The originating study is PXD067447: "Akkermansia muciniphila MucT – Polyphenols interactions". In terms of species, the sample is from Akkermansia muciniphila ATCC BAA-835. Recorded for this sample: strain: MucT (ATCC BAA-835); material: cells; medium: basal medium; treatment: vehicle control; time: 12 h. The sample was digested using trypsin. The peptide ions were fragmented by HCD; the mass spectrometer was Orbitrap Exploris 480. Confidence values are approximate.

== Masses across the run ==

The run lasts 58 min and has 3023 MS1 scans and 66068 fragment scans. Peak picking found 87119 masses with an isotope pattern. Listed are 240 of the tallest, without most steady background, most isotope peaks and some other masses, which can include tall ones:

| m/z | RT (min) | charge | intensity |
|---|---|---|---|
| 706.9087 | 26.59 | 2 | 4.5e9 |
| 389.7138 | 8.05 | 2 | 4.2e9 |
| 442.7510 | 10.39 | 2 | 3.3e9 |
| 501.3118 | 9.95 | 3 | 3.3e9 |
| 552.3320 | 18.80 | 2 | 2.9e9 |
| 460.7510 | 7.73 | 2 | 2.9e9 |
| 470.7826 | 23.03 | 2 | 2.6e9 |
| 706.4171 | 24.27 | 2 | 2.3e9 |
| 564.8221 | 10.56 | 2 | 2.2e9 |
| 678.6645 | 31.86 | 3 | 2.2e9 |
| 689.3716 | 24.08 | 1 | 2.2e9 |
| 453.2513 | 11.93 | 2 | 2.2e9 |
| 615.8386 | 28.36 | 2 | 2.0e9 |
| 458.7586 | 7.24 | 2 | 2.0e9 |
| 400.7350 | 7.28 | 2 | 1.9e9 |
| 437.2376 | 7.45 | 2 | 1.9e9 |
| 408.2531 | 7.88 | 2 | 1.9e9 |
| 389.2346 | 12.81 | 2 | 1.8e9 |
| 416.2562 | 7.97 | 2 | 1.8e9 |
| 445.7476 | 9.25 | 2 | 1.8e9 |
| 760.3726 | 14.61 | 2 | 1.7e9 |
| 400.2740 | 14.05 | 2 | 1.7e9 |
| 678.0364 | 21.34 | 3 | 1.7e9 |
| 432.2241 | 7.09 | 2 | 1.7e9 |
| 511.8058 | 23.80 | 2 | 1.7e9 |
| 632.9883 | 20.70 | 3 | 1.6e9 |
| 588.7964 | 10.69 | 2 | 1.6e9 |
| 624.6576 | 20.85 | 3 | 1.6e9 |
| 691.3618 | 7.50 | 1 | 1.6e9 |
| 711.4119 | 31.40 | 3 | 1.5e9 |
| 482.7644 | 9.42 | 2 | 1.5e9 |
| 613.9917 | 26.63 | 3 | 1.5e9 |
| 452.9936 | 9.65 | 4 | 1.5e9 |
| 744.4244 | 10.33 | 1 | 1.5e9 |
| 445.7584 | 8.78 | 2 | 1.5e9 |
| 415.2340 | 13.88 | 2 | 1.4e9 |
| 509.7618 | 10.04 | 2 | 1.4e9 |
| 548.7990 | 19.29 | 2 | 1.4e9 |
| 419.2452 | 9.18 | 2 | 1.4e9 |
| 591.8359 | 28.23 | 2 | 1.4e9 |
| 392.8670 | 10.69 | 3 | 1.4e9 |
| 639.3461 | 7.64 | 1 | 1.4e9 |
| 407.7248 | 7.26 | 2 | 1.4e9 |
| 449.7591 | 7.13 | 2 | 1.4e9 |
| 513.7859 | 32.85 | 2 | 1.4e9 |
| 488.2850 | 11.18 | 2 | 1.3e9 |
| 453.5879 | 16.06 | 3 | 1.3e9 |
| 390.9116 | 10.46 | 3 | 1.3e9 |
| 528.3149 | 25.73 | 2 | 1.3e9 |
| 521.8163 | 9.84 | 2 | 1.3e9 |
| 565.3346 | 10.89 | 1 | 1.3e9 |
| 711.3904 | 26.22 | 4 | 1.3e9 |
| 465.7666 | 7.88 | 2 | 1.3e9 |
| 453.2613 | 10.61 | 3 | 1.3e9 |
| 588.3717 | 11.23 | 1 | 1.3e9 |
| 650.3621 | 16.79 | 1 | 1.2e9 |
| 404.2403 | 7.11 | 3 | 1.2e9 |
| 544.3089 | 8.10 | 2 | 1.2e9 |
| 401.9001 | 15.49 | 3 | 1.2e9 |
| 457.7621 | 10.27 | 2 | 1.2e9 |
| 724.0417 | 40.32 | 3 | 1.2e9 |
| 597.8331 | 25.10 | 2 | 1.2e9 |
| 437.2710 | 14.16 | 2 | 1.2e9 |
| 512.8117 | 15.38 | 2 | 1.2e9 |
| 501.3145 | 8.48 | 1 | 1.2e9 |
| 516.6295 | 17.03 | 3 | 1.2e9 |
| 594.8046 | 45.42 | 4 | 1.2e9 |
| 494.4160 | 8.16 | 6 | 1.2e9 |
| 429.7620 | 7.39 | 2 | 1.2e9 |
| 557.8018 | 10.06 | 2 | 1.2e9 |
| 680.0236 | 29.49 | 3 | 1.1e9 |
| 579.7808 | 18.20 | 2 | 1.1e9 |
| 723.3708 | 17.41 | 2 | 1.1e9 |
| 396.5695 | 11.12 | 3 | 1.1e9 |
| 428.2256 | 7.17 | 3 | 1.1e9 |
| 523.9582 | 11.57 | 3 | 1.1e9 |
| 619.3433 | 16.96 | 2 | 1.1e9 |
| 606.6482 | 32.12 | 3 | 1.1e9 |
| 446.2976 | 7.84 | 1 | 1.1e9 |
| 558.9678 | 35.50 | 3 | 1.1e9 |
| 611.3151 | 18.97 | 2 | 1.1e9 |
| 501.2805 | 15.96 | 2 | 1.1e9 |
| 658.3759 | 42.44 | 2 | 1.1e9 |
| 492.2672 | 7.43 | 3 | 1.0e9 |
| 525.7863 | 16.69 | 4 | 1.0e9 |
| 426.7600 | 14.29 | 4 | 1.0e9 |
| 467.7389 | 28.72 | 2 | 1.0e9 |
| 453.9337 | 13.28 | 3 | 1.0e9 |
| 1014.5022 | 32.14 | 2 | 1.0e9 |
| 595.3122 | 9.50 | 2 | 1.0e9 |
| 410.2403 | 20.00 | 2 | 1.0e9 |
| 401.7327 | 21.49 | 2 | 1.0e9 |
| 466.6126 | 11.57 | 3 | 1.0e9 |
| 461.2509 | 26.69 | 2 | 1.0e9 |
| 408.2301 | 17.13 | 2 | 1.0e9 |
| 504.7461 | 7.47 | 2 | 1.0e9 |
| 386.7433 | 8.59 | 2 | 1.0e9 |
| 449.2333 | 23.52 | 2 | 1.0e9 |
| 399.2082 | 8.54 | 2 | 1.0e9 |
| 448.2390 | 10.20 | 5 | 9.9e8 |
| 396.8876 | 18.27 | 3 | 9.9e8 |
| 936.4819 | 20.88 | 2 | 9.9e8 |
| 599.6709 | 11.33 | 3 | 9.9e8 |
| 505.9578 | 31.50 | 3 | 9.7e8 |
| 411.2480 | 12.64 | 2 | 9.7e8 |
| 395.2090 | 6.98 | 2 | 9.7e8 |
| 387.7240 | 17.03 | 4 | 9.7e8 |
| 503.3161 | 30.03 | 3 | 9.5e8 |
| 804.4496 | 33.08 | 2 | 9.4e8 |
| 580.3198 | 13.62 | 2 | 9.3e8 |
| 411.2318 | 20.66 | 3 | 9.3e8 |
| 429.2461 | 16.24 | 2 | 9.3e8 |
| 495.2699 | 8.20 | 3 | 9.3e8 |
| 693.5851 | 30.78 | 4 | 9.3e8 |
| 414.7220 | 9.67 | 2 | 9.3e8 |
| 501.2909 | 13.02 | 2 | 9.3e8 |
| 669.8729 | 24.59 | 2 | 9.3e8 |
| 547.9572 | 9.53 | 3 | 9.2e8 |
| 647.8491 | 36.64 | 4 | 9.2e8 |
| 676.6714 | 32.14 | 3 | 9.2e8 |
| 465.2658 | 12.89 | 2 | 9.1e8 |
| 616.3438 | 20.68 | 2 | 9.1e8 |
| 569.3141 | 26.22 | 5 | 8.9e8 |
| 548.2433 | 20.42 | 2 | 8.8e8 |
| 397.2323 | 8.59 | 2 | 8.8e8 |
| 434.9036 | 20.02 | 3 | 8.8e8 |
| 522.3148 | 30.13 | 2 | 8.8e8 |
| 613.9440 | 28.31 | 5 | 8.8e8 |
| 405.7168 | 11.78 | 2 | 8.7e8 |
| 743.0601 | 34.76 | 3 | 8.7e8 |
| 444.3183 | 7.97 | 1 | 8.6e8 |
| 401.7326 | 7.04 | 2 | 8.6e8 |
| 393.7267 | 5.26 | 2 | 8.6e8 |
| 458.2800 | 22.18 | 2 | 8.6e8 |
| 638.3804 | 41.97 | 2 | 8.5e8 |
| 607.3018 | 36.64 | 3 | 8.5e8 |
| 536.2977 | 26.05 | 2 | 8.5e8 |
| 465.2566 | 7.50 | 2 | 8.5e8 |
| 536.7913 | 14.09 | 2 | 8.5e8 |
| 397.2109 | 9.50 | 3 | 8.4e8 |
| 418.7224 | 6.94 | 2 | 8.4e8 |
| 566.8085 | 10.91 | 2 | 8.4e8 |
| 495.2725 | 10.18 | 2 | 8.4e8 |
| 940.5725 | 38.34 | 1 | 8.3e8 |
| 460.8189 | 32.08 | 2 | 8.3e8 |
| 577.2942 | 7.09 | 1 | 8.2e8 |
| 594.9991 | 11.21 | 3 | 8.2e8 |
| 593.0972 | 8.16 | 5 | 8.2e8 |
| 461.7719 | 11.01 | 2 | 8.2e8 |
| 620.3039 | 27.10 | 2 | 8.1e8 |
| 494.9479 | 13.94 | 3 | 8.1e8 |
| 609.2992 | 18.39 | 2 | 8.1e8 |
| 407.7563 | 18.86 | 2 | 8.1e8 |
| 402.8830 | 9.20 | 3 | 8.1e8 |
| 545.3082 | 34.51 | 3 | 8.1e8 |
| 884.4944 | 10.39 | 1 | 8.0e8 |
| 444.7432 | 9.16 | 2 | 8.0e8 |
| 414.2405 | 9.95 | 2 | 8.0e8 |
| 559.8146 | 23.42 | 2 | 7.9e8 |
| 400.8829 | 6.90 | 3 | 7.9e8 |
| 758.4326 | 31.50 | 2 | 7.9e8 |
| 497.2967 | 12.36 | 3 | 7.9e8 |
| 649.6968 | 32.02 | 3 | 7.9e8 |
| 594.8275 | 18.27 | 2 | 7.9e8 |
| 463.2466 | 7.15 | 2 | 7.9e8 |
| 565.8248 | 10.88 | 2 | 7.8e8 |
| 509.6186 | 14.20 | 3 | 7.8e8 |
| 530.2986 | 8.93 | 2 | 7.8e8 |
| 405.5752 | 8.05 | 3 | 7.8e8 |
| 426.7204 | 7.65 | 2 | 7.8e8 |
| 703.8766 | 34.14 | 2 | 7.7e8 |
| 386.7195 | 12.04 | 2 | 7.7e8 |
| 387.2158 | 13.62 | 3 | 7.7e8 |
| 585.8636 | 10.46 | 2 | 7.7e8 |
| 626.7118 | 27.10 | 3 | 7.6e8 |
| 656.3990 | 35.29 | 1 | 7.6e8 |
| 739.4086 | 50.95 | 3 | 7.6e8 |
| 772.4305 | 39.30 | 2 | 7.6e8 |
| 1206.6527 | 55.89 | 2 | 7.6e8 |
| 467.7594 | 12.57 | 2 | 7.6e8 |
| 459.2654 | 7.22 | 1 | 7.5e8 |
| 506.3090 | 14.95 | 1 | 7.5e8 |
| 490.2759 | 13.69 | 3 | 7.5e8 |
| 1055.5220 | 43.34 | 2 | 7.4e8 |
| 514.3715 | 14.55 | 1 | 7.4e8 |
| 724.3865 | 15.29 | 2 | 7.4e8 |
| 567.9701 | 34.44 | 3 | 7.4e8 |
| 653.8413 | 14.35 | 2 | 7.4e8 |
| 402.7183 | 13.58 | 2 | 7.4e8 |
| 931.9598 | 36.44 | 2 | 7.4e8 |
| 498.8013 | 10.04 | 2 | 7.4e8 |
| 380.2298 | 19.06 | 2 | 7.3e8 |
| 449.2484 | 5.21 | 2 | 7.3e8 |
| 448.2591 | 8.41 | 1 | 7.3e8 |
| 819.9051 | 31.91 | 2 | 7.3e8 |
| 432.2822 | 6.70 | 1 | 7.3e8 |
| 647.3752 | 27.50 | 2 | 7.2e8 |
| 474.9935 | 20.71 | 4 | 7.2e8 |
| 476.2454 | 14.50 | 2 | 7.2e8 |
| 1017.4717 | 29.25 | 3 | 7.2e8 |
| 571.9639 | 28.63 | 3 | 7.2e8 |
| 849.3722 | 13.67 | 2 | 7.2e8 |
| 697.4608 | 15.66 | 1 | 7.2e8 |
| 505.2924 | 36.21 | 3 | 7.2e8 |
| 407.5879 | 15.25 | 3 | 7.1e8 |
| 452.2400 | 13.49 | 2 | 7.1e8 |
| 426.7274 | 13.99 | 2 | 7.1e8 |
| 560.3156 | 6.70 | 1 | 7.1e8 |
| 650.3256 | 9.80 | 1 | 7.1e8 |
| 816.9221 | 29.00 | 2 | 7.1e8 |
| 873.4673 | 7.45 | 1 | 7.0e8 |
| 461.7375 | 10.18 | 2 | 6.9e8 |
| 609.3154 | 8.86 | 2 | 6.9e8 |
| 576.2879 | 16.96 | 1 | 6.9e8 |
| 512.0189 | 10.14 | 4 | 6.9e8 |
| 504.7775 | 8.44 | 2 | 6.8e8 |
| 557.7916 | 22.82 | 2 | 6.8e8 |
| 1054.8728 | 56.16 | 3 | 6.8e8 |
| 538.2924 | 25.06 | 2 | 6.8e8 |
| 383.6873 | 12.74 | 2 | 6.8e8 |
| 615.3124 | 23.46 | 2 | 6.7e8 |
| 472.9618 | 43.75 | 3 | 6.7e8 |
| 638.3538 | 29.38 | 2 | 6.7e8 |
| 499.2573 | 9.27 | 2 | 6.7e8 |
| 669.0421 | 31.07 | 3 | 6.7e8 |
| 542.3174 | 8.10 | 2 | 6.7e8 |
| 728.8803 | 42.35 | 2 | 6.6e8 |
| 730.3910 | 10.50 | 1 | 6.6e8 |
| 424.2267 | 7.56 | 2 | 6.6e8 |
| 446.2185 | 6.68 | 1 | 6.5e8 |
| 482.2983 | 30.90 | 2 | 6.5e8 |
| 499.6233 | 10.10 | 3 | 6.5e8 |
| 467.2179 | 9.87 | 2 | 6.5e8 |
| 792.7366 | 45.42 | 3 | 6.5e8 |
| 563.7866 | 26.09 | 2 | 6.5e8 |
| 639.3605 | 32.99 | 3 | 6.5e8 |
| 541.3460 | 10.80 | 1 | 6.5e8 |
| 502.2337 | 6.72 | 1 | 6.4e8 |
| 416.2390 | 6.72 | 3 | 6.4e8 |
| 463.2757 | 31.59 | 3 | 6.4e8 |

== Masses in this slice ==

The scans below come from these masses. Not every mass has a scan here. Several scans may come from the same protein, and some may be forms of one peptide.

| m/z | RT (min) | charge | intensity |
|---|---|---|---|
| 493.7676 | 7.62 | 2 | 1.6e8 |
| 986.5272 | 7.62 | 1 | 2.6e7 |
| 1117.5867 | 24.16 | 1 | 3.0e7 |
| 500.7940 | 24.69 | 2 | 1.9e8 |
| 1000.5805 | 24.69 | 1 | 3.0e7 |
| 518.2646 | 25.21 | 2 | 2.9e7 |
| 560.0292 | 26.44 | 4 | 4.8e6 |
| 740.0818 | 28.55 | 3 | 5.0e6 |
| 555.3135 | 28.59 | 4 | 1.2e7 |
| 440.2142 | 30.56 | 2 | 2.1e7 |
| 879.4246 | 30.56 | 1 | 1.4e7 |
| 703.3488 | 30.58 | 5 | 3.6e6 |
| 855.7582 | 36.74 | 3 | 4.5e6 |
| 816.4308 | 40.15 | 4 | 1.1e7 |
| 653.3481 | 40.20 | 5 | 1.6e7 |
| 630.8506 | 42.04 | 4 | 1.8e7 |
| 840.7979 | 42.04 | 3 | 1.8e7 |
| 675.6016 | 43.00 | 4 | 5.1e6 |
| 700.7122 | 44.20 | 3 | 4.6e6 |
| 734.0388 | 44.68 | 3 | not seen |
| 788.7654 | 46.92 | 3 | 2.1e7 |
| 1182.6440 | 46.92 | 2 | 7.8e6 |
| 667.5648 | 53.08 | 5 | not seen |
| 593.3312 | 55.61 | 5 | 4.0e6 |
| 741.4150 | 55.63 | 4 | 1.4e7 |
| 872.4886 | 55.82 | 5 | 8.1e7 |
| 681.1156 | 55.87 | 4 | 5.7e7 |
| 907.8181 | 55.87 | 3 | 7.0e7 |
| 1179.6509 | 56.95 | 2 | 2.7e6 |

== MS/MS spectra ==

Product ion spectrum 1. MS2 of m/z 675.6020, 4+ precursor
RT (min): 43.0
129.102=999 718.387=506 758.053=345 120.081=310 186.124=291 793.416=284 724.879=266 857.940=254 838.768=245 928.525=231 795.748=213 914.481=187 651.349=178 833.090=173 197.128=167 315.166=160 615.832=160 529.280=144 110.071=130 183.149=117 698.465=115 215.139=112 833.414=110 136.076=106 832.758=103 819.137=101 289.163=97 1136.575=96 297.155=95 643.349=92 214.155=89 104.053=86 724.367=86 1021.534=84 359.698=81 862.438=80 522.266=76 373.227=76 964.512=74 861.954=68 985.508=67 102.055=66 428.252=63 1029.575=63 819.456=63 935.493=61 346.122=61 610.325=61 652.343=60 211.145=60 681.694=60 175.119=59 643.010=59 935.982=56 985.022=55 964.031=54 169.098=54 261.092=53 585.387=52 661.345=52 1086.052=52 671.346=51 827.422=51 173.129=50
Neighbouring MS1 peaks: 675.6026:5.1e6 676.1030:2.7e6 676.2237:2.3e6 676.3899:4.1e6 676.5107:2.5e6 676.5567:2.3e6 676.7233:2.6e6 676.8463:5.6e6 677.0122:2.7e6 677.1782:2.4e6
Peak annotations: 175.119 -> y(1) +R, 289.163 -> y(2) +N, 615.832 -> y(10)++, 651.349 -> y(11)++ +A, 724.879 -> y(12)++ +F, 793.416 -> y(13)++ +H, 529.280 -> y(13)+++, 857.940 -> y(14)++ +E, 914.481 -> y(15)++ +L, 964.031 -> y(16)++ +V, 643.010 -> y(16)+++, 1021.534 -> y(17)++ +D, 1086.052 -> y(18)++ +E, 724.367 -> y(18)+++, 1136.575 -> y(19)++ +T, 758.053 -> y(19)+++, 795.748 -> y(20)+++ +I, 838.768 -> y(21)+++ +E, 661.345 -> y(22)++++ +K, 186.124 -> b(2) +GK, 315.166 -> b(3) +E, 428.252 -> b(4) +I, 985.508 -> b(9), 169.098 -> b(2)-NH3, 297.155 -> b(3)-H2O, 671.346 -> prec-NH3++++, 197.128 -> internal PV, 215.139 -> internal IT, 346.122 -> internal TED, 102.055 -> imm E, 110.071 -> imm H, 120.081 -> imm F, 643.349 -> y(16)+++ 13C
Best candidate: GKEITEDVLEHFAPVIFREAENR
Confidence in the match: 99%
Alternative assignments: none

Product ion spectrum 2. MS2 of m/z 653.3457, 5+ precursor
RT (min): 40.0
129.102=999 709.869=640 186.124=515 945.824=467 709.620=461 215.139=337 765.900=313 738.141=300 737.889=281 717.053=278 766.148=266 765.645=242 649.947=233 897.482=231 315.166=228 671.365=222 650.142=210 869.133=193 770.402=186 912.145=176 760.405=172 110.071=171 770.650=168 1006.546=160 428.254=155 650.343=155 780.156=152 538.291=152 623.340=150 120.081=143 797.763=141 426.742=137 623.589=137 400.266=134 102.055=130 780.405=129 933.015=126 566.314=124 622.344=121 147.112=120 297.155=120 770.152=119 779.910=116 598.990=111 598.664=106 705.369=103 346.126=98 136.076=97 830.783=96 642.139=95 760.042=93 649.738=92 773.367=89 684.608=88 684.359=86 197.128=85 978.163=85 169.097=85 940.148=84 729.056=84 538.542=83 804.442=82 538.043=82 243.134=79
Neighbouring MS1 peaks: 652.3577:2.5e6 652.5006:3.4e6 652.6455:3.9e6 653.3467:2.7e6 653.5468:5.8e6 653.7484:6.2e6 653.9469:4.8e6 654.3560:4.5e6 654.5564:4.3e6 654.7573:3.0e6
Compared with scan 1, this peptide measures about 563.31 Da heavier. The peaks in common include scan 1's b(2), b(3) and b(4). Moved by the same mass, divided by the ion's charge: that scan's y(10)++ to 897.482 (y(15)++ here), y(11)++ to 933.015 (y(16)++ here), y(12)++ to 1006.546 (y(17)++ here), y(13)+++ to 717.053 (y(18)+++ here), y(16)+++ to 830.783 (y(21)+++ here).
Peak annotations: 147.112 -> y(1) +K, 426.742 -> y(7)++, 566.314 -> y(14)+++, 897.482 -> y(15)++ +P, 598.664 -> y(15)+++, 933.015 -> y(16)++ +A, 622.344 -> y(16)+++, 1006.546 -> y(17)++ +F, 671.365 -> y(17)+++, 717.053 -> y(18)+++ +H, 797.763 -> y(20)+++ +LE, 830.783 -> y(21)+++ +V, 869.133 -> y(22)+++ +D, 912.145 -> y(23)+++ +E, 945.824 -> y(24)+++ +T, 186.124 -> b(2) +GK, 315.166 -> b(3) +E, 428.254 -> b(4) +I, 773.367 -> b(7) +TED, 129.102 -> y(1)-H2O, 169.097 -> b(2)-NH3, 297.155 -> b(3)-H2O, 649.738 -> prec-H2O^5, 649.947 -> prec-NH3^5, 346.126 -> internal TED, 102.055 -> imm E, 110.071 -> imm H, 120.081 -> imm F, 650.142 -> prec-NH3^5 13C, 650.343 -> prec-NH3^5 13C2
Best candidate: GKEITEDVLEHFAPVIFREAENRVHAQK
Confidence in the match: 99%
Alternative assignments: none

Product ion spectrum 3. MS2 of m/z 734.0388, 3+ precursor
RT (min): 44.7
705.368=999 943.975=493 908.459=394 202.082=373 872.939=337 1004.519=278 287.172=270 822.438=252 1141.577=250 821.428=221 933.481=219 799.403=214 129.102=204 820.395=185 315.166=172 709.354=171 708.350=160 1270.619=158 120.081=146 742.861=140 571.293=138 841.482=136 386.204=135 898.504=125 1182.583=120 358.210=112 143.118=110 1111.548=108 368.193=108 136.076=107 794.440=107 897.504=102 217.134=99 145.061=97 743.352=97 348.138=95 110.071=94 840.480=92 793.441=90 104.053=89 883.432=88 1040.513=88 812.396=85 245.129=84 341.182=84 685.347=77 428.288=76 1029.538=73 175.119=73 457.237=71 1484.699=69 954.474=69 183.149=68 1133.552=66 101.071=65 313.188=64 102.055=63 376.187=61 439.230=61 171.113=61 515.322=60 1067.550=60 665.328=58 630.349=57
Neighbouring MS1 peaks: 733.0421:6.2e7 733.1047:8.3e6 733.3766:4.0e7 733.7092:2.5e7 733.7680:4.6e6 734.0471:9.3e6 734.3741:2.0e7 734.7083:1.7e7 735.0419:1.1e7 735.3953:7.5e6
Peak annotations: none
Best candidate: not identified
Several fragments fit a peptide of similar m/z: GRTMYVIPFCMGPLDSPLAK [z=3] - 428.288 -> y(4), 515.322 -> y(5), 630.349 -> y(6), 708.350 -> b(6), 840.480 -> y(8), 897.504 -> y(9)

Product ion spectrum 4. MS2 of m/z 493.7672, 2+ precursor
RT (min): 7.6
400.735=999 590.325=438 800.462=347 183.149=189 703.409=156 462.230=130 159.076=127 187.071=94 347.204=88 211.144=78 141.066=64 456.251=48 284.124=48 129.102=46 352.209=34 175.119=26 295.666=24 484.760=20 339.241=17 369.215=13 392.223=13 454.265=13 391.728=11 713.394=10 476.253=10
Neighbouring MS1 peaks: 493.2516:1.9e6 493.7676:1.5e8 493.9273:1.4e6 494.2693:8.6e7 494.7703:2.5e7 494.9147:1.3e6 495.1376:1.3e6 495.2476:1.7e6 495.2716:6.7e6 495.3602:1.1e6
Peak annotations: 175.119 -> y(1) +R, 347.204 -> y(3) +TA, 462.230 -> y(4) +D, 590.325 -> y(5) +K, 295.666 -> y(5)++, 703.409 -> y(6) +I, 352.209 -> y(6)++, 800.462 -> y(7) +P, 400.735 -> y(7)++, 187.071 -> b(2) +GE, 284.124 -> b(3) +P, 391.728 -> y(7)-H2O++, 392.223 -> y(7)-NH3++, 456.251 -> y(8)-H2O++, 159.076 -> a(2), 484.760 -> prec-H2O++, 183.149 -> internal PI-CO, 211.144 -> internal PI, 339.241 -> internal PIK, 454.265 -> internal PIKD
Best candidate: GEPIKDTAR
Confidence in the match: 99%
Alternative assignments: none

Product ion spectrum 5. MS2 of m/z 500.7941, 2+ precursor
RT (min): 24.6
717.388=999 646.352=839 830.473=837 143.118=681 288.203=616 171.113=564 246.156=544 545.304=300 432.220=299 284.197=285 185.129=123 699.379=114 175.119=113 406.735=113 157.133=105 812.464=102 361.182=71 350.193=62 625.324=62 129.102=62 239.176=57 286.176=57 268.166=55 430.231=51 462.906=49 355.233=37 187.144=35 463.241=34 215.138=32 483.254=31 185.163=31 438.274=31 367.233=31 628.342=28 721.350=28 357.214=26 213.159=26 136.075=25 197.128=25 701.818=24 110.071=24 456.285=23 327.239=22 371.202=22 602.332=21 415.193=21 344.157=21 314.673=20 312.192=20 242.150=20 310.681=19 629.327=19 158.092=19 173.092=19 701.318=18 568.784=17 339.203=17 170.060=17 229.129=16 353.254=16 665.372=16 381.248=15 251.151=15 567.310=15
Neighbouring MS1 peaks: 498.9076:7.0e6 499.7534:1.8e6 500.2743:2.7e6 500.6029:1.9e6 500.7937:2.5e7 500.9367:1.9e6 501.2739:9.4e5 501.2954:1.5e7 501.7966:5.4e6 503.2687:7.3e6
Peak annotations: 175.119 -> y(1) +R, 246.156 -> y(2) +A, 361.182 -> y(3) +D, 432.220 -> y(4) +A, 545.304 -> y(5) +L, 646.352 -> y(6) +T, 717.388 -> y(7) +A, 830.473 -> y(8) +L, 171.113 -> b(2) +AV, 284.197 -> b(3) +L, 355.233 -> b(4) +A, 456.285 -> b(5) +T, 158.092 -> y(1)-NH3, 229.129 -> y(2)-NH3, 344.157 -> y(3)-NH3, 415.193 -> y(4)-NH3, 628.342 -> y(6)-H2O, 629.327 -> y(6)-NH3, 314.673 -> y(6)-H2O++, 699.379 -> y(7)-H2O, 350.193 -> y(7)-H2O++, 812.464 -> y(8)-H2O, 406.735 -> y(8)-H2O++, 438.274 -> b(5)-H2O, 143.118 -> a(2), 327.239 -> a(4), 157.133 -> internal LA-CO, 173.092 -> internal AT, 185.129 -> internal LA, 185.163 -> internal VL-CO, 187.144 -> internal TL-CO, 197.128 -> internal TL-H2O, 213.159 -> internal VL, 215.138 -> internal TL, 268.166 -> internal LAT-H2O, 286.176 -> internal LAT, 357.214 -> internal ATLA
Best candidate: AVLATLADAR
Confidence in the match: 99%
Alternative assignments: none

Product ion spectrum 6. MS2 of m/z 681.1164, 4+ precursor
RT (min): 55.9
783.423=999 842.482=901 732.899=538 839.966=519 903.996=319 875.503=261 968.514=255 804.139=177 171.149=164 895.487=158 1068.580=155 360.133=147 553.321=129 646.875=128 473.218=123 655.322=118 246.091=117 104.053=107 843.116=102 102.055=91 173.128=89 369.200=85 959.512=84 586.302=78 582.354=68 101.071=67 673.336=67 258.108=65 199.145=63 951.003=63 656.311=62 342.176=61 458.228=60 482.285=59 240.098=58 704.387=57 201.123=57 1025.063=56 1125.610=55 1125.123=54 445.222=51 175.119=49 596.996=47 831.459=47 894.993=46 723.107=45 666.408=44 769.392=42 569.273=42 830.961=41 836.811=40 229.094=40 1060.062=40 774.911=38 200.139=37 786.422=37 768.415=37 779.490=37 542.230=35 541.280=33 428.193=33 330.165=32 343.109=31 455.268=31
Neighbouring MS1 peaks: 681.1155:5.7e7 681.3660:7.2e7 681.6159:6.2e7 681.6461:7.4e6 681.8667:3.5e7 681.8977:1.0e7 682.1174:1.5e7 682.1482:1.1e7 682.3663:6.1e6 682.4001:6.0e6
Peak annotations: 175.119 -> y(1) +R, 369.200 -> y(3) +GH, 482.285 -> y(4) +L, 553.321 -> y(5) +A, 666.408 -> y(6) +L, 779.490 -> y(7) +L, 582.354 -> y(10)++ +IRD, 646.875 -> y(11)++ +E, 704.387 -> y(12)++ +D, 732.899 -> y(13)++ +G, 783.423 -> y(14)++ +T, 839.966 -> y(15)++ +L, 903.996 -> y(16)++ +Q, 968.514 -> y(17)++ +E, 1025.063 -> y(18)++ +I, 1068.580 -> y(19)++ +S, 1125.123 -> y(20)++ +L, 246.091 -> b(2) +MN, 360.133 -> b(3) +N, 473.218 -> b(4) +L, 586.302 -> b(5) +L, 673.336 -> b(6) +S, 786.422 -> b(7) +I, 774.911 -> y(14)-NH3++, 830.961 -> y(15)-H2O++, 831.459 -> y(15)-NH3++, 894.993 -> y(16)-H2O++, 895.487 -> y(16)-NH3++, 959.512 -> y(17)-H2O++, 1060.062 -> y(19)-NH3++, 343.109 -> b(3)-NH3, 569.273 -> b(5)-NH3, 655.322 -> b(6)-H2O, 656.311 -> b(6)-NH3, 768.415 -> b(7)-H2O, 769.392 -> b(7)-NH3, 445.222 -> a(4), 173.128 -> internal LS-CO, 201.123 -> internal LS, 229.094 -> internal NN, 240.098 -> internal EQ-H2O, 258.108 -> internal EQ, 330.165 -> internal SIE, 342.176 -> internal NNL, 458.228 -> internal SIEQ, 101.071 -> imm Q, 102.055 -> imm E, 104.053 -> imm M
Best candidate: MNNLLSIEQLTGDEIRDLLALGHR
Confidence in the match: 99%
Alternative assignments: none

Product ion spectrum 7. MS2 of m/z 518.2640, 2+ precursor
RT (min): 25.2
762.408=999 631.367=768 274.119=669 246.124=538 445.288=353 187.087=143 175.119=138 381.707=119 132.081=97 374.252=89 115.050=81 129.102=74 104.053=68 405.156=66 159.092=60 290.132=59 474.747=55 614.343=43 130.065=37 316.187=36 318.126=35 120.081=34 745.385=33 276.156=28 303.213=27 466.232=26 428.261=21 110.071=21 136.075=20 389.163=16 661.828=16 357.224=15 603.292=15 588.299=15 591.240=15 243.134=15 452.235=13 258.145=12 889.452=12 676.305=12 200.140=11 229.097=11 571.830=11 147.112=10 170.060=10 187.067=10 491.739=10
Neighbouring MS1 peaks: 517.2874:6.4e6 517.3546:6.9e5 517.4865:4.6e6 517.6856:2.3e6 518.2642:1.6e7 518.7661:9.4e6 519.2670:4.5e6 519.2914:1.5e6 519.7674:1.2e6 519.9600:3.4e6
Peak annotations: 175.119 -> y(1) +R, 303.213 -> y(2) +K, 374.252 -> y(3) +A, 445.288 -> y(4) +A, 631.367 -> y(5) +W, 316.187 -> y(5)++, 762.408 -> y(6) +M, 381.707 -> y(6)++, 474.747 -> y(7)++ +W, 274.119 -> b(2) +SW, 405.156 -> b(3) +M, 591.240 -> b(4) +W, 357.224 -> y(3)-NH3, 428.261 -> y(4)-NH3, 614.343 -> y(5)-NH3, 745.385 -> y(6)-NH3, 466.232 -> y(7)-NH3++, 246.124 -> a(2), 200.140 -> internal AK, 290.132 -> internal WM-CO, 318.126 -> internal WM, 389.163 -> internal MWA, 104.053 -> imm M, 159.092 -> imm W
Best candidate: SWMWAAKR
Confidence in the match: 99%
Alternative assignments: none

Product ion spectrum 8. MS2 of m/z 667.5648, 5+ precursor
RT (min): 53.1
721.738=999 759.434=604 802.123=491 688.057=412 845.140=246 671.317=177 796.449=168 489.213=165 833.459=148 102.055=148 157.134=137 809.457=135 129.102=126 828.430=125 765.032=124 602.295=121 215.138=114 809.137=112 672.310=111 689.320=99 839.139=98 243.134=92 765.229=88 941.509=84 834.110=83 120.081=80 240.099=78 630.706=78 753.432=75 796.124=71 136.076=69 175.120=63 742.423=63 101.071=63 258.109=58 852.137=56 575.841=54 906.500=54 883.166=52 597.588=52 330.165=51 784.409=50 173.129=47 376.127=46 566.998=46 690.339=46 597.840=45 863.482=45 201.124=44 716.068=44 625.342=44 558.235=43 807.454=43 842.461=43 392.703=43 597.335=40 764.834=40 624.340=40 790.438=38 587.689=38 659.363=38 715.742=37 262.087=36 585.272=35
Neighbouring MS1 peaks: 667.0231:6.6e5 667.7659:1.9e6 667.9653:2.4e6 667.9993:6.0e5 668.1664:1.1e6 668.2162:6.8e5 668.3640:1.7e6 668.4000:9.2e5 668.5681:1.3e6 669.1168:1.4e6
Peak annotations: 175.120 -> y(1) +R, 575.841 -> y(10)++, 262.087 -> b(2) +M(+15.99)N, 376.127 -> b(3) +N, 489.213 -> b(4) +L, 602.295 -> b(5) +L, 689.320 -> b(6) +S, 585.272 -> b(5)-NH3, 671.317 -> b(6)-H2O, 672.310 -> b(6)-NH3, 784.409 -> b(7)-H2O, 101.071 -> imm Q, 102.055 -> imm E
Best candidate: M(+15.99)NNLLSIEQLTGDEIRNLLALGHRLKAER
Confidence in the match: 90%
Alternative assignments: none

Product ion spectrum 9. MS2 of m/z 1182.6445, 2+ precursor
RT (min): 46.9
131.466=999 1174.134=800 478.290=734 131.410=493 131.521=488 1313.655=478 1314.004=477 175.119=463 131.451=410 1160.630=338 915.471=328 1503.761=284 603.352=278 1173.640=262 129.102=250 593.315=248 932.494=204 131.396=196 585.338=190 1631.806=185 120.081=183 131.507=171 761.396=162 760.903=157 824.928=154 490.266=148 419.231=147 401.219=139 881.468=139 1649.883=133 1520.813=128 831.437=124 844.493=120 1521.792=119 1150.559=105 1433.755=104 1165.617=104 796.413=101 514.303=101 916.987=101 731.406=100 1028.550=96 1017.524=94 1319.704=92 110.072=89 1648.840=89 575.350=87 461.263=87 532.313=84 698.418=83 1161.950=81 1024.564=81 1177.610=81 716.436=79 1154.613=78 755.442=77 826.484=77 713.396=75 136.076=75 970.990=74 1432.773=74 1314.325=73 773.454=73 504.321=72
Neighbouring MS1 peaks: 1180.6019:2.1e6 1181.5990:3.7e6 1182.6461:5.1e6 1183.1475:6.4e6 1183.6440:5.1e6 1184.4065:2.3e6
Peak annotations: 175.119 -> y(1) +R, 478.290 -> y(3) +FR, 593.315 -> y(4) +D, 932.494 -> y(7) +PLE, 760.903 -> y(12)++, 796.413 -> y(13)++ +A, 1648.840 -> y(14) +G, 824.928 -> y(14)++, 881.468 -> y(15)++ +I, 916.987 -> y(16)++ +A, 419.231 -> b(4), 532.313 -> b(5) +L, 603.352 -> b(6) +A, 716.436 -> b(7) +I, 773.454 -> b(8) +G, 844.493 -> b(9) +A, 1319.704 -> b(13), 1432.773 -> b(14) +L, 461.263 -> y(3)-NH3, 915.471 -> y(7)-NH3, 1028.550 -> y(8)-NH3, 1503.761 -> y(12)-NH3, 1631.806 -> y(14)-NH3, 401.219 -> b(4)-H2O, 514.303 -> b(5)-H2O, 585.338 -> b(6)-H2O, 698.418 -> b(7)-H2O, 755.442 -> b(8)-H2O, 826.484 -> b(9)-H2O, 504.321 -> a(5), 1173.640 -> prec-H2O++, 1174.134 -> prec-NH3++, 120.081 -> imm F, 136.076 -> imm Y
Best candidate: LGFTLAIGAPTNYLPLEDFRR
Confidence in the match: 99%
Alternative assignments: none

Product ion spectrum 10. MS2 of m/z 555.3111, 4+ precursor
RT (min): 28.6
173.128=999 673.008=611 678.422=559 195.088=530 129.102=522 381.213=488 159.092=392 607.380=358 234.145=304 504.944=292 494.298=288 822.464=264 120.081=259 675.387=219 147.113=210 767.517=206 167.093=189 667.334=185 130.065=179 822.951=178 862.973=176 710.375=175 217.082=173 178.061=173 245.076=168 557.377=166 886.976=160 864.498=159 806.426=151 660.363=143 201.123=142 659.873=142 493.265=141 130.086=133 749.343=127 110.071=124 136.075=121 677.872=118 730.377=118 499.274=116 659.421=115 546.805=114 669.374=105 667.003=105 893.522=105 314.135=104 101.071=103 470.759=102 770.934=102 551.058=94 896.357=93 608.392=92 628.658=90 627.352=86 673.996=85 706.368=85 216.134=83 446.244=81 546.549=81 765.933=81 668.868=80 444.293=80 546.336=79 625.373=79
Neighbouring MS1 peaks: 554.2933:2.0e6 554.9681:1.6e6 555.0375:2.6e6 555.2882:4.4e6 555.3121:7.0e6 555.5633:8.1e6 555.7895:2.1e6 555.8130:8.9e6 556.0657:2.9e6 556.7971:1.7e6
Peak annotations: 147.113 -> y(1) +K, 234.145 -> y(2) +S, 381.213 -> y(3) +F, 494.298 -> y(4) +I, 607.380 -> y(5) +L, 678.422 -> y(6) +A, 864.498 -> y(7) +W, 675.387 -> y(17)+++, 195.088 -> b(2) +GH, 730.377 -> b(6), 470.759 -> b(8)++ +PL, 627.352 -> b(11)++ +KGQ, 677.872 -> b(12)++ +T, 806.426 -> b(14)++ +WA, 862.973 -> b(15)++ +L, 129.102 -> y(1)-H2O, 130.086 -> y(1)-NH3, 216.134 -> y(2)-H2O, 314.135 -> b(3)-H2O, 668.868 -> b(12)-H2O++, 167.093 -> a(2), 551.058 -> prec-NH3++++, 101.071 -> imm Q, 110.071 -> imm H, 120.081 -> imm F, 159.092 -> imm W, 669.374 -> b(12)-H2O++ 13C
Best candidate: GHHERLPLKGQTWALIFSK
Confidence in the match: 99%
Alternative assignments: none

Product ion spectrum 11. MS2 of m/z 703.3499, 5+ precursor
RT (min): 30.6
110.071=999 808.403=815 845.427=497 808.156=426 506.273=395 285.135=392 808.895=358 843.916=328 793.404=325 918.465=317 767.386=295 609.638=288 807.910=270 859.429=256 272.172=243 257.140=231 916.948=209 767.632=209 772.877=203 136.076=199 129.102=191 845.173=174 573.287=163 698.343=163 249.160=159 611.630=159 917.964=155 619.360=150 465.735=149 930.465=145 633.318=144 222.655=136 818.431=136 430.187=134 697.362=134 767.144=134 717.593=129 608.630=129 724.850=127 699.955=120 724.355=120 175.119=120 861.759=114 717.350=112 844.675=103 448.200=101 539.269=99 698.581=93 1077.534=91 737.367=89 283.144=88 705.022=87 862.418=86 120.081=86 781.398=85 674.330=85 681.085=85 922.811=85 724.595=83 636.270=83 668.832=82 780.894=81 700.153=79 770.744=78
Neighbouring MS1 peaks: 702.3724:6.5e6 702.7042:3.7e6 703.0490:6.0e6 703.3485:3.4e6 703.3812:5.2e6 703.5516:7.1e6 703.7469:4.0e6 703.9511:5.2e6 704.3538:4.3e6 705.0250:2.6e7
Peak annotations: 175.119 -> y(1) +R, 506.273 -> y(4) +PAY, 619.360 -> y(5) +L, 793.404 -> y(6) +C(+71.04), 930.465 -> y(7) +H, 465.735 -> y(7)++, 1077.534 -> y(8) +F, 539.269 -> y(8)++, 772.877 -> y(13)++, 808.403 -> y(14)++ +A, 843.916 -> y(15)++ +A, 608.630 -> y(16)+++ +H, 285.135 -> b(2) +HF, 448.200 -> b(3) +Y, 724.355 -> b(11)++, 780.894 -> b(12)++ +L, 845.427 -> b(13)++ +E, 609.638 -> b(14)+++ +H, 633.318 -> b(15)+++ +A, 705.022 -> b(18)+++ +ASG, 861.759 -> b(22)+++, 430.187 -> b(3)-H2O, 257.140 -> a(2), 110.071 -> imm H, 120.081 -> imm F, 136.076 -> imm Y, 724.850 -> b(11)++ 13C, 781.398 -> b(12)++ 13C
Best candidate: HFYPYQVNRELLEHAASGHSVFHC(+71.04)LPAYR
Confidence in the match: 90%
Alternative assignments: none

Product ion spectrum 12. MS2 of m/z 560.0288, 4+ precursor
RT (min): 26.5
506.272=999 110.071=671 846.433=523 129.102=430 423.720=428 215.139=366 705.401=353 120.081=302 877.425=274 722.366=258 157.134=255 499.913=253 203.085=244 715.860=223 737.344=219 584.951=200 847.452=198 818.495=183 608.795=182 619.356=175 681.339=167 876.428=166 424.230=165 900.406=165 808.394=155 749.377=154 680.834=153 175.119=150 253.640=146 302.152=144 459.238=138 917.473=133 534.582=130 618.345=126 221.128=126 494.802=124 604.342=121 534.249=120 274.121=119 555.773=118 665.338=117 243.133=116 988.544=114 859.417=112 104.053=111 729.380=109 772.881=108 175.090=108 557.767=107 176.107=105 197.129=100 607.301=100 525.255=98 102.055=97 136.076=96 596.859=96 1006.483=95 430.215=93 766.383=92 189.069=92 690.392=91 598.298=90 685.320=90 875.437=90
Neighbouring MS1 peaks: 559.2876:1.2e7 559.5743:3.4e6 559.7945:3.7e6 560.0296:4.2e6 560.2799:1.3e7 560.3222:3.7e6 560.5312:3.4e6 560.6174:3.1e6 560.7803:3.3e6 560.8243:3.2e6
Against scan 11, this peptide measures about 1275.63 Da lighter. Shared peaks include scan 11's y(1), y(4) and y(5).
Peak annotations: 175.119 -> y(1) +R, 506.272 -> y(4) +PAY, 253.640 -> y(4)++, 619.356 -> y(5) +L, 722.366 -> y(6) +C, 859.417 -> y(7) +H, 430.215 -> y(7)++, 1006.483 -> y(8) +F, 665.338 -> y(11)++ +HSV, 772.881 -> y(14)++ +ASG, 808.394 -> y(15)++ +A, 584.951 -> y(16)+++ +H, 243.133 -> b(2) +EL, 685.320 -> y(12)-NH3++, 557.767 -> b(11)-H2O++, 607.301 -> b(12)-H2O++, 680.834 -> b(13)-H2O++, 102.055 -> a(1), 215.139 -> a(2), 555.773 -> prec-NH3++++, 110.071 -> imm H, 120.081 -> imm F, 136.076 -> imm Y, 681.339 -> b(13)-H2O++ 13C
Best candidate: ELLEHAASGHSVFHCLPAYR
Confidence in the match: 99%
Alternative assignments: none

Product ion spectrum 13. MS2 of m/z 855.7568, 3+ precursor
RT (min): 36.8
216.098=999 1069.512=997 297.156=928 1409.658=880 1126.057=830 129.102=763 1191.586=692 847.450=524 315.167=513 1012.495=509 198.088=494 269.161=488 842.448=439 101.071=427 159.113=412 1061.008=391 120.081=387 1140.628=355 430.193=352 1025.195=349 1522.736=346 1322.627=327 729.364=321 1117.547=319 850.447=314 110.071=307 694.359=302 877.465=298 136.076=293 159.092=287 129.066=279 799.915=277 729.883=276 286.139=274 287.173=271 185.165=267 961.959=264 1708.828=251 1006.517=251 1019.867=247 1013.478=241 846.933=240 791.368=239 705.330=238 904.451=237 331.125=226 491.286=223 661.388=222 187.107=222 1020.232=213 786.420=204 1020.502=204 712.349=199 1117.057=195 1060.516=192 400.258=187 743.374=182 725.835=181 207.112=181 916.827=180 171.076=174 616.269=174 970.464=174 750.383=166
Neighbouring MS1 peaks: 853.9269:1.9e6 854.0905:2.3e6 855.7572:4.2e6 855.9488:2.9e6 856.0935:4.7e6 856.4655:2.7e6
Peak annotations: 491.286 -> y(4), 661.388 -> y(6) +GL, 877.465 -> y(8) +SE, 1006.517 -> y(9) +E, 1191.586 -> y(11) +GQ, 1322.627 -> y(12) +M, 1409.658 -> y(13) +S, 705.330 -> y(13)++, 1522.736 -> y(14) +L, 1708.828 -> y(15) +W, 904.451 -> y(16)++ +V, 961.959 -> y(17)++ +D, 1012.495 -> y(18)++ +T, 1069.512 -> y(19)++ +N, 1126.057 -> y(20)++ +I, 129.066 -> b(2) +GA, 216.098 -> b(3) +S, 315.167 -> b(4) +V, 129.102 -> y(1)-H2O, 1117.547 -> y(10)-NH3, 1060.516 -> y(19)-H2O++, 1061.008 -> y(19)-NH3++, 1117.057 -> y(20)-H2O++, 198.088 -> b(3)-H2O, 297.156 -> b(4)-H2O, 101.071 -> a(2), 287.173 -> a(4), 159.113 -> internal SV-CO, 187.107 -> internal SV, 331.125 -> internal NTD, 430.193 -> internal NTDV, 159.092 -> imm W
Best candidate: GASVINTDVWLSMGQESEGLSKEK
Confidence in the match: 99%
Alternative assignments: none

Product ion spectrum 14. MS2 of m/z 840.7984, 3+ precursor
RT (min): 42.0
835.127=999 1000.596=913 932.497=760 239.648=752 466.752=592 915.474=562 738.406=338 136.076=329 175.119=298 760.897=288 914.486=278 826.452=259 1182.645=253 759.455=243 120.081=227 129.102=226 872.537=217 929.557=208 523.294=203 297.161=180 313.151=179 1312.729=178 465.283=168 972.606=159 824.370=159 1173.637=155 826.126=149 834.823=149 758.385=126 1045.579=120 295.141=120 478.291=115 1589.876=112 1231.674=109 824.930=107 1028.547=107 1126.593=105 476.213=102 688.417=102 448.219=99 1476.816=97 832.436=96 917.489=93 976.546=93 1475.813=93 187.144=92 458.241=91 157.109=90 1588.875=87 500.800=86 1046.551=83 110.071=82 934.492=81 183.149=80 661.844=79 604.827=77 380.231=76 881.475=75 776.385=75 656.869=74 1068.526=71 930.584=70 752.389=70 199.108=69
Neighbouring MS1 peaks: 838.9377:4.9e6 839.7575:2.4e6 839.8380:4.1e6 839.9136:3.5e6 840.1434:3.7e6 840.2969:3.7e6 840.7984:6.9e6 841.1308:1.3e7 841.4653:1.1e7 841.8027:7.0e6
Relative to scan 9, this peptide measures about 156.10 Da heavier. Shared peaks include that scan's y(1), y(3), y(7), y(12)++, y(14)++ and y(15)++. Moved by the same mass: scan 9's b(5) to 688.417 (b(6) here), b(6) to 759.455 (b(7) here), b(7) to 872.537 (b(8) here), b(8) to 929.557 (b(9) here), b(9) to 1000.596 (b(10) here).
Peak annotations: 175.119 -> y(1) +R, 478.291 -> y(3) +FR, 239.648 -> y(3)++, 297.161 -> y(4)++ +D, 932.497 -> y(7) +PLE, 466.752 -> y(7)++, 1045.579 -> y(8) +L, 523.294 -> y(8)++, 604.827 -> y(9)++ +Y, 661.844 -> y(10)++ +N, 760.897 -> y(12)++ +PT, 824.930 -> y(14)++ +GA, 881.475 -> y(15)++ +I, 1182.645 -> y(21)++, 688.417 -> b(6), 759.455 -> b(7) +A, 380.231 -> b(7)++, 872.537 -> b(8) +I, 929.557 -> b(9) +G, 465.283 -> b(9)++, 1000.596 -> b(10) +A, 500.800 -> b(10)++, 1312.729 -> b(13) +PTN, 656.869 -> b(13)++, 1475.813 -> b(14) +Y, 738.406 -> b(14)++, 1588.875 -> b(15) +L, 1173.637 -> b(21)++, 157.109 -> y(1)-H2O, 914.486 -> y(7)-H2O, 915.474 -> y(7)-NH3, 458.241 -> y(7)-NH3++, 1028.547 -> y(8)-NH3, 752.389 -> y(12)-NH3++, 972.606 -> a(10), 835.127 -> prec-NH3+++, 199.108 -> internal PT, 295.141 -> internal PTN-H2O, 313.151 -> internal PTN, 476.213 -> internal PTNY, 758.385 -> internal PLEDFR, 120.081 -> imm F, 136.076 -> imm Y, 1476.816 -> b(14) 13C, 1589.876 -> b(15) 13C
Best candidate: RLGFTLAIGAPTNYLPLEDFRR
Confidence in the match: 99%
Alternative assignments: none

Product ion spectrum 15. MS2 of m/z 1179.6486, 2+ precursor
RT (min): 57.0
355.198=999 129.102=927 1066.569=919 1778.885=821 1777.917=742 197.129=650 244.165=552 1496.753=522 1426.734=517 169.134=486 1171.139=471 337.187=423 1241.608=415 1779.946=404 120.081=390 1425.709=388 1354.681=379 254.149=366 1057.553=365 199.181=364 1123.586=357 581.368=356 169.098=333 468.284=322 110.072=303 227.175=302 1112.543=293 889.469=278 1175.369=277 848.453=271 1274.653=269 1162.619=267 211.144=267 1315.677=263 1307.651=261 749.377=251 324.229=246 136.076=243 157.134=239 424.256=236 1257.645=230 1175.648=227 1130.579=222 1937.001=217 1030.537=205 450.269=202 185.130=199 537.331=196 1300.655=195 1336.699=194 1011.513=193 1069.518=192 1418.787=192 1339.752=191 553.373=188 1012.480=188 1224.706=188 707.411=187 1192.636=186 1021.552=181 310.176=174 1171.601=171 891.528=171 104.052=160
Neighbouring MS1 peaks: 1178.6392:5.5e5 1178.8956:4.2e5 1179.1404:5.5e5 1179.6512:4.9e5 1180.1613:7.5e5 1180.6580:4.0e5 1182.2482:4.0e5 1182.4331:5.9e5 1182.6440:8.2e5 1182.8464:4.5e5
Peak annotations: 244.165 -> y(2) +PK, 749.377 -> y(7), 848.453 -> y(8) +V, 1011.513 -> y(9) +Y, 1112.543 -> y(10) +T, 1241.608 -> y(11) +E, 1354.681 -> y(12) +L, 1425.709 -> y(13) +A, 1496.753 -> y(14) +A, 1777.917 -> y(17) +PAL, 889.469 -> y(17)++, 1066.569 -> y(21)++, 227.175 -> b(2) +IL, 324.229 -> b(3) +P, 581.368 -> b(6) +VGT, 129.102 -> y(1)-H2O, 1057.553 -> y(21)-H2O++, 199.181 -> a(2), 553.373 -> a(6), 1171.139 -> prec-NH3++, 254.149 -> internal PVG, 355.198 -> internal PVGT, 424.256 -> internal PALAA, 104.052 -> imm M, 136.076 -> imm Y
Best candidate: ILPVGTPALAALETYVSMACLPK
Confidence in the match: 99%
Alternative assignments: none

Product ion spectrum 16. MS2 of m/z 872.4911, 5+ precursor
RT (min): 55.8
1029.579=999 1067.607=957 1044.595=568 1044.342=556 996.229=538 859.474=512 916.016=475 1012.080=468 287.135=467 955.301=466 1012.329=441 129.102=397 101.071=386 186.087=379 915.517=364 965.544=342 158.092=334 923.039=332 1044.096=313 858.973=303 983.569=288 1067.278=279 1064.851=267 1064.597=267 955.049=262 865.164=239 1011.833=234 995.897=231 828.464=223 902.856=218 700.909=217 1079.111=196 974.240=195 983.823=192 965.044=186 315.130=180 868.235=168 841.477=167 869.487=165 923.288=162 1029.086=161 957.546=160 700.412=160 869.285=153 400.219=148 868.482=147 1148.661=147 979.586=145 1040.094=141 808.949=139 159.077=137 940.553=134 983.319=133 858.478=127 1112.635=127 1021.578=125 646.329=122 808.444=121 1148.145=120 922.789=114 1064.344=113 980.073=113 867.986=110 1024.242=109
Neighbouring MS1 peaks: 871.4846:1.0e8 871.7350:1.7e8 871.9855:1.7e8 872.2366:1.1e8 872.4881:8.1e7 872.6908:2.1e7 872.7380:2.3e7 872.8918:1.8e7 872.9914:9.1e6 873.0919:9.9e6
Peak annotations: none
Best candidate: unidentified

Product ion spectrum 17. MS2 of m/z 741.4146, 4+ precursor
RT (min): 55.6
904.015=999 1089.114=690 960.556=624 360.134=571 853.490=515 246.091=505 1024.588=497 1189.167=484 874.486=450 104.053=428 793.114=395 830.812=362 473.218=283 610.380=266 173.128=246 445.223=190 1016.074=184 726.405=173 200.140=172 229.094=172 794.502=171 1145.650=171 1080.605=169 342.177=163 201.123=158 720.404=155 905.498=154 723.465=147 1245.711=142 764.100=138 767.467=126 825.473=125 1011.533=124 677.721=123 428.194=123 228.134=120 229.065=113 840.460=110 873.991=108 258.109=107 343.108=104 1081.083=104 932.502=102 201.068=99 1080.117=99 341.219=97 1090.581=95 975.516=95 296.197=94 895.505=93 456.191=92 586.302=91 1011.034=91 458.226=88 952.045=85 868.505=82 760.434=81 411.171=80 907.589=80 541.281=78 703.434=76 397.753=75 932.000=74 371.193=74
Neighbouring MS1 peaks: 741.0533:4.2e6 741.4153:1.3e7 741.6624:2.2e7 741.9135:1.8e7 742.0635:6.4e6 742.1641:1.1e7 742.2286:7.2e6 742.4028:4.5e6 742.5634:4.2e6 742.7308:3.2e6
Relative to scan 6, the neutral mass is about 241.19 Da heavier. Shared peaks include that scan's b(2), b(3), b(4) and b(5). Shifted by that mass, divided by the ion's charge: scan 6's y(3) to 610.380 (y(5) here), y(4) to 723.465 (y(6) here), y(5) to 794.502 (y(7) here), y(6) to 907.589 (y(8) here), y(11)++ to 767.467 (y(13)++ here).
Peak annotations: 610.380 -> y(5), 723.465 -> y(6) +L, 794.502 -> y(7) +A, 397.753 -> y(7)++, 907.589 -> y(8) +L, 767.467 -> y(13)++, 853.490 -> y(15)++ +GD, 904.015 -> y(16)++ +T, 960.556 -> y(17)++ +L, 1024.588 -> y(18)++ +Q, 1089.114 -> y(19)++ +E, 726.405 -> y(19)+++, 1145.650 -> y(20)++ +I, 764.100 -> y(20)+++, 1189.167 -> y(21)++ +S, 793.114 -> y(21)+++, 1245.711 -> y(22)++ +L, 830.812 -> y(22)+++, 868.505 -> y(23)+++ +L, 246.091 -> b(2) +MN, 360.134 -> b(3) +N, 473.218 -> b(4) +L, 586.302 -> b(5) +L, 200.140 -> y(3)-NH3++, 895.505 -> y(16)-NH3++, 952.045 -> y(17)-NH3++, 1016.074 -> y(18)-NH3++, 1080.605 -> y(19)-NH3++, 229.065 -> b(2)-NH3, 343.108 -> b(3)-NH3, 456.191 -> b(4)-NH3, 445.223 -> a(4), 173.128 -> internal LS-CO, 201.123 -> internal LS, 228.134 -> internal NL, 229.094 -> internal NN, 258.109 -> internal EQ, 341.219 -> internal NLL, 342.177 -> internal NNL, 371.193 -> internal IEQ, 458.226 -> internal SIEQ, 104.053 -> imm M
Best candidate: MNNLLSIEQLTGDEIRDLLALGHRLK
Confidence in the match: 90%
Alternative assignments: none

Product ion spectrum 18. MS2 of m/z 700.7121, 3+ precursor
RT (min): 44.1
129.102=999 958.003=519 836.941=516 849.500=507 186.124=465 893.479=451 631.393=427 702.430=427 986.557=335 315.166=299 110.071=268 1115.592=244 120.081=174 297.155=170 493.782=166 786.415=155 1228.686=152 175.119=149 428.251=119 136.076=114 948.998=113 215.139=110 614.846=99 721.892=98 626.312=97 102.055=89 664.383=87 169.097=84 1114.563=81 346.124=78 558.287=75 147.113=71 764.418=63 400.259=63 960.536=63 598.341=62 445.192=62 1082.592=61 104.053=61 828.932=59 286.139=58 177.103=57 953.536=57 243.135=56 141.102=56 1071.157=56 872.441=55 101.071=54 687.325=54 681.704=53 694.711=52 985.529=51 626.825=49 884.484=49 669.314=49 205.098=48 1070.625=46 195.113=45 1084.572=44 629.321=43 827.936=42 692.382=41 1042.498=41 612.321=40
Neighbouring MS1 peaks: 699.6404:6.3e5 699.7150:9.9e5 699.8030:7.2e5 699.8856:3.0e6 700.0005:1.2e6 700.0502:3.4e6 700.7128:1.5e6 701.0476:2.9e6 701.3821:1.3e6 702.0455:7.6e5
Relative to scan 1, the neutral mass is about 599.26 Da lighter. The peaks in common include that scan's b(2), b(3), b(4), b(9) and y(1). Shifted by that mass, divided by the ion's charge: scan 1's y(13)++ to 493.782 (y(8)++ here), y(15)++ to 614.846 (y(10)++ here), y(16)++ to 664.383 (y(11)++ here), y(17)++ to 721.892 (y(12)++ here), y(18)++ to 786.415 (y(13)++ here).
Peak annotations: 175.119 -> y(1) +R, 631.393 -> y(5), 702.430 -> y(6) +A, 849.500 -> y(7) +F, 986.557 -> y(8) +H, 493.782 -> y(8)++, 1115.592 -> y(9) +E, 1228.686 -> y(10) +L, 614.846 -> y(10)++, 664.383 -> y(11)++ +V, 721.892 -> y(12)++ +D, 786.415 -> y(13)++ +E, 836.941 -> y(14)++ +T, 893.479 -> y(15)++ +I, 958.003 -> y(16)++ +E, 681.704 -> y(17)+++ +K, 186.124 -> b(2) +GK, 315.166 -> b(3) +E, 428.251 -> b(4) +I, 872.441 -> b(8), 985.529 -> b(9) +L, 1114.563 -> b(10) +E, 626.312 -> b(11)++ +H, 827.936 -> y(14)-H2O++, 884.484 -> y(15)-H2O++, 948.998 -> y(16)-H2O++, 169.097 -> b(2)-NH3, 297.155 -> b(3)-H2O, 400.259 -> a(4), 694.711 -> prec-H2O+++, 215.139 -> internal IT, 243.135 -> internal EI, 346.124 -> internal TED, 445.192 -> internal TEDV, 102.055 -> imm E, 110.071 -> imm H, 120.081 -> imm F
Best candidate: GKEITEDVLEHFAPVIFR
Confidence in the match: 99%
Alternative assignments: none

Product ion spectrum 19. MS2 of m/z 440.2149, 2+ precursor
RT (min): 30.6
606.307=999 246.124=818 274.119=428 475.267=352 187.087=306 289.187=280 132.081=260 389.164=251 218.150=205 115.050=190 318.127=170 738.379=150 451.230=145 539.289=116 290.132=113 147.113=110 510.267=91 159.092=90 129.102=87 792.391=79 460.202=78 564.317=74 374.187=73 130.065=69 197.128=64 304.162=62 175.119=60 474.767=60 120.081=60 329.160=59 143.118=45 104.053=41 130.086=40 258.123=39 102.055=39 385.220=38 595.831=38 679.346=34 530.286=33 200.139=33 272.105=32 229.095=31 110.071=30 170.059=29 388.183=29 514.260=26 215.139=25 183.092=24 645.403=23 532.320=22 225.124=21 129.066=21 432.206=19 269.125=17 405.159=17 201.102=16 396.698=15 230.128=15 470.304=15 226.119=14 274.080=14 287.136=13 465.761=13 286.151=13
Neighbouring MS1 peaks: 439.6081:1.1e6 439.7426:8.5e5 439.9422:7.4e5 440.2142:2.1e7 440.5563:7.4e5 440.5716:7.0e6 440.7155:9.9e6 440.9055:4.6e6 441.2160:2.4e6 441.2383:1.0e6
Compared with scan 7, this peptide measures about 156.10 Da lighter. The peaks in common include scan 7's b(2) and b(3). Moved by the same mass: scan 7's y(2) to 147.113 (y(1) here), y(3) to 218.150 (y(2) here), y(4) to 289.187 (y(3) here), y(5) to 475.267 (y(4) here), y(6) to 606.307 (y(5) here).
Peak annotations: 147.113 -> y(1) +K, 218.150 -> y(2) +A, 289.187 -> y(3) +A, 475.267 -> y(4) +W, 606.307 -> y(5) +M, 792.391 -> y(6) +W, 396.698 -> y(6)++, 274.119 -> b(2) +SW, 405.159 -> b(3) +M, 129.102 -> y(1)-H2O, 130.086 -> y(1)-NH3, 200.139 -> y(2)-H2O, 388.183 -> y(6)-NH3++, 246.124 -> a(2), 230.128 -> internal WA-CO, 258.123 -> internal WA, 290.132 -> internal WM-CO, 318.127 -> internal WM, 329.160 -> internal WAA, 389.164 -> internal MWA, 460.202 -> internal MWAA, 104.053 -> imm M, 159.092 -> imm W
Best candidate: SWMWAAK
Confidence in the match: 99%
Alternative assignments: none

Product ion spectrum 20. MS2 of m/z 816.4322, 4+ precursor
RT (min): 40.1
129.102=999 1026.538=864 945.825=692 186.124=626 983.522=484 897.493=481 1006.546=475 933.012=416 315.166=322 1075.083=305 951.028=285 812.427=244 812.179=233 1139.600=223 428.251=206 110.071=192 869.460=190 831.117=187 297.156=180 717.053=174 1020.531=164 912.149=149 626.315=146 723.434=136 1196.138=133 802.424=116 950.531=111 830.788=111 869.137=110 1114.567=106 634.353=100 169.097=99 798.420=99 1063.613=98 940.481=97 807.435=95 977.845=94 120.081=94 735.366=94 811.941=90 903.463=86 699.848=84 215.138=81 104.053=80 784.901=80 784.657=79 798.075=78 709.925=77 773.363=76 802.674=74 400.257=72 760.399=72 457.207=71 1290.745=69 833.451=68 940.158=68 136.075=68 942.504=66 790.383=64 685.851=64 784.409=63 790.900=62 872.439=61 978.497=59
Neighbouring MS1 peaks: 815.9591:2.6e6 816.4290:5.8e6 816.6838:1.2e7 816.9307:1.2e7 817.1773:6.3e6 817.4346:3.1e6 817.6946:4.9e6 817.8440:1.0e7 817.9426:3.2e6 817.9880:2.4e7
Same neutral mass as scan 2, at another charge and at about the same time. The peaks in common include scan 2's y(15)++, y(16)++, y(17)++, y(18)+++, y(21)+++, y(22)+++, y(23)+++ and y(24)+++.
Peak annotations: 897.493 -> y(15)++, 933.012 -> y(16)++ +A, 1006.546 -> y(17)++ +F, 1075.083 -> y(18)++ +H, 717.053 -> y(18)+++, 1139.600 -> y(19)++ +E, 1196.138 -> y(20)++ +L, 830.788 -> y(21)+++ +V, 869.137 -> y(22)+++ +D, 912.149 -> y(23)+++ +E, 945.825 -> y(24)+++ +T, 983.522 -> y(25)+++ +I, 1026.538 -> y(26)+++ +E, 186.124 -> b(2) +GK, 315.166 -> b(3) +E, 428.251 -> b(4) +I, 773.363 -> b(7) +TED, 872.439 -> b(8) +V, 1114.567 -> b(10) +LE, 626.315 -> b(11)++ +H, 699.848 -> b(12)++ +F, 735.366 -> b(13)++ +A, 129.102 -> y(1)-H2O, 169.097 -> b(2)-NH3, 297.156 -> b(3)-H2O, 400.257 -> a(4), 812.179 -> prec-NH3++++, 215.138 -> internal IT, 110.071 -> imm H, 120.081 -> imm F, 812.427 -> prec-NH3++++ 13C, 831.117 -> y(21)+++ 13C
Best candidate: GKEITEDVLEHFAPVIFREAENRVHAQK
Confidence in the match: 90%
Alternative assignments: none

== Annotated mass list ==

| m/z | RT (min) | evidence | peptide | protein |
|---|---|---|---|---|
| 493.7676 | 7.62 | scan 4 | GEPIKDTAR | arcB |
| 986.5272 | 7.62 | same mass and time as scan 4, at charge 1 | GEPIKDTAR | arcB |
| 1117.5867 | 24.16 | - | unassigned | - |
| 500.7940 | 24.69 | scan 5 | AVLATLADAR | arcB |
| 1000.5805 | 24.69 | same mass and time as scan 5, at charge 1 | AVLATLADAR | arcB |
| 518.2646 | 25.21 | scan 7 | SWMWAAKR | arcB |
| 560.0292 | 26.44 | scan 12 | ELLEHAASGHSVFHCLPAYR | arcB |
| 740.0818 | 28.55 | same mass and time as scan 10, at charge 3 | GHHERLPLKGQTWALIFSK | arcB |
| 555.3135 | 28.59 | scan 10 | GHHERLPLKGQTWALIFSK | arcB |
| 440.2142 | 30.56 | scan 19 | SWMWAAK | arcB |
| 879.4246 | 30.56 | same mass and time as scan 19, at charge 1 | SWMWAAK | arcB |
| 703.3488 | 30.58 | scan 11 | HFYPYQVNRELLEHAASGHSVFHC(+71.04)LPAYR | arcB |
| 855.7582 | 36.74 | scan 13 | GASVINTDVWLSMGQESEGLSKEK | arcB |
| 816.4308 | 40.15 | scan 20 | GKEITEDVLEHFAPVIFREAENRVHAQK | arcB |
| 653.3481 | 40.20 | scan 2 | GKEITEDVLEHFAPVIFREAENRVHAQK | arcB |
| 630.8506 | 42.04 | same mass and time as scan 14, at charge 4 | RLGFTLAIGAPTNYLPLEDFRR | arcB |
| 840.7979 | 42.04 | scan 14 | RLGFTLAIGAPTNYLPLEDFRR | arcB |
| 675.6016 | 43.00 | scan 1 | GKEITEDVLEHFAPVIFREAENR | arcB |
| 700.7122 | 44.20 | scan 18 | GKEITEDVLEHFAPVIFR | arcB |
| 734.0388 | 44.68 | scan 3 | unassigned | - |
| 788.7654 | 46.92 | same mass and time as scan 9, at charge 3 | LGFTLAIGAPTNYLPLEDFRR | arcB |
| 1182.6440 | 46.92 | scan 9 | LGFTLAIGAPTNYLPLEDFRR | arcB |
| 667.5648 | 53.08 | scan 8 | M(+15.99)NNLLSIEQLTGDEIRNLLALGHRLKAER | a variant or close relative of arcB |
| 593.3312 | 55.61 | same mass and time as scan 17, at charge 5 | MNNLLSIEQLTGDEIRDLLALGHRLK | arcB |
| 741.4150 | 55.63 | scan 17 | MNNLLSIEQLTGDEIRDLLALGHRLK | arcB |
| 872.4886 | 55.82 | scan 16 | unassigned | - |
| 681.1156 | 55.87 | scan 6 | MNNLLSIEQLTGDEIRDLLALGHR | arcB |
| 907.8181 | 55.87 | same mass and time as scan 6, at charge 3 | MNNLLSIEQLTGDEIRDLLALGHR | arcB |
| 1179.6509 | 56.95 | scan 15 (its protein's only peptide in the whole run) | ILPVGTPALAALETYVSMACLPK | xerC (rests on one peptide) |

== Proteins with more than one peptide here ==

- Scans 1, 2, 4, 5, 6, 7, 8, 9, 10, 11, 12, 13, 14, 17, 18, 19 and 20: 16 peptides of Ornithine carbamoyltransferase (arcB, B2UML6) or of its close relatives.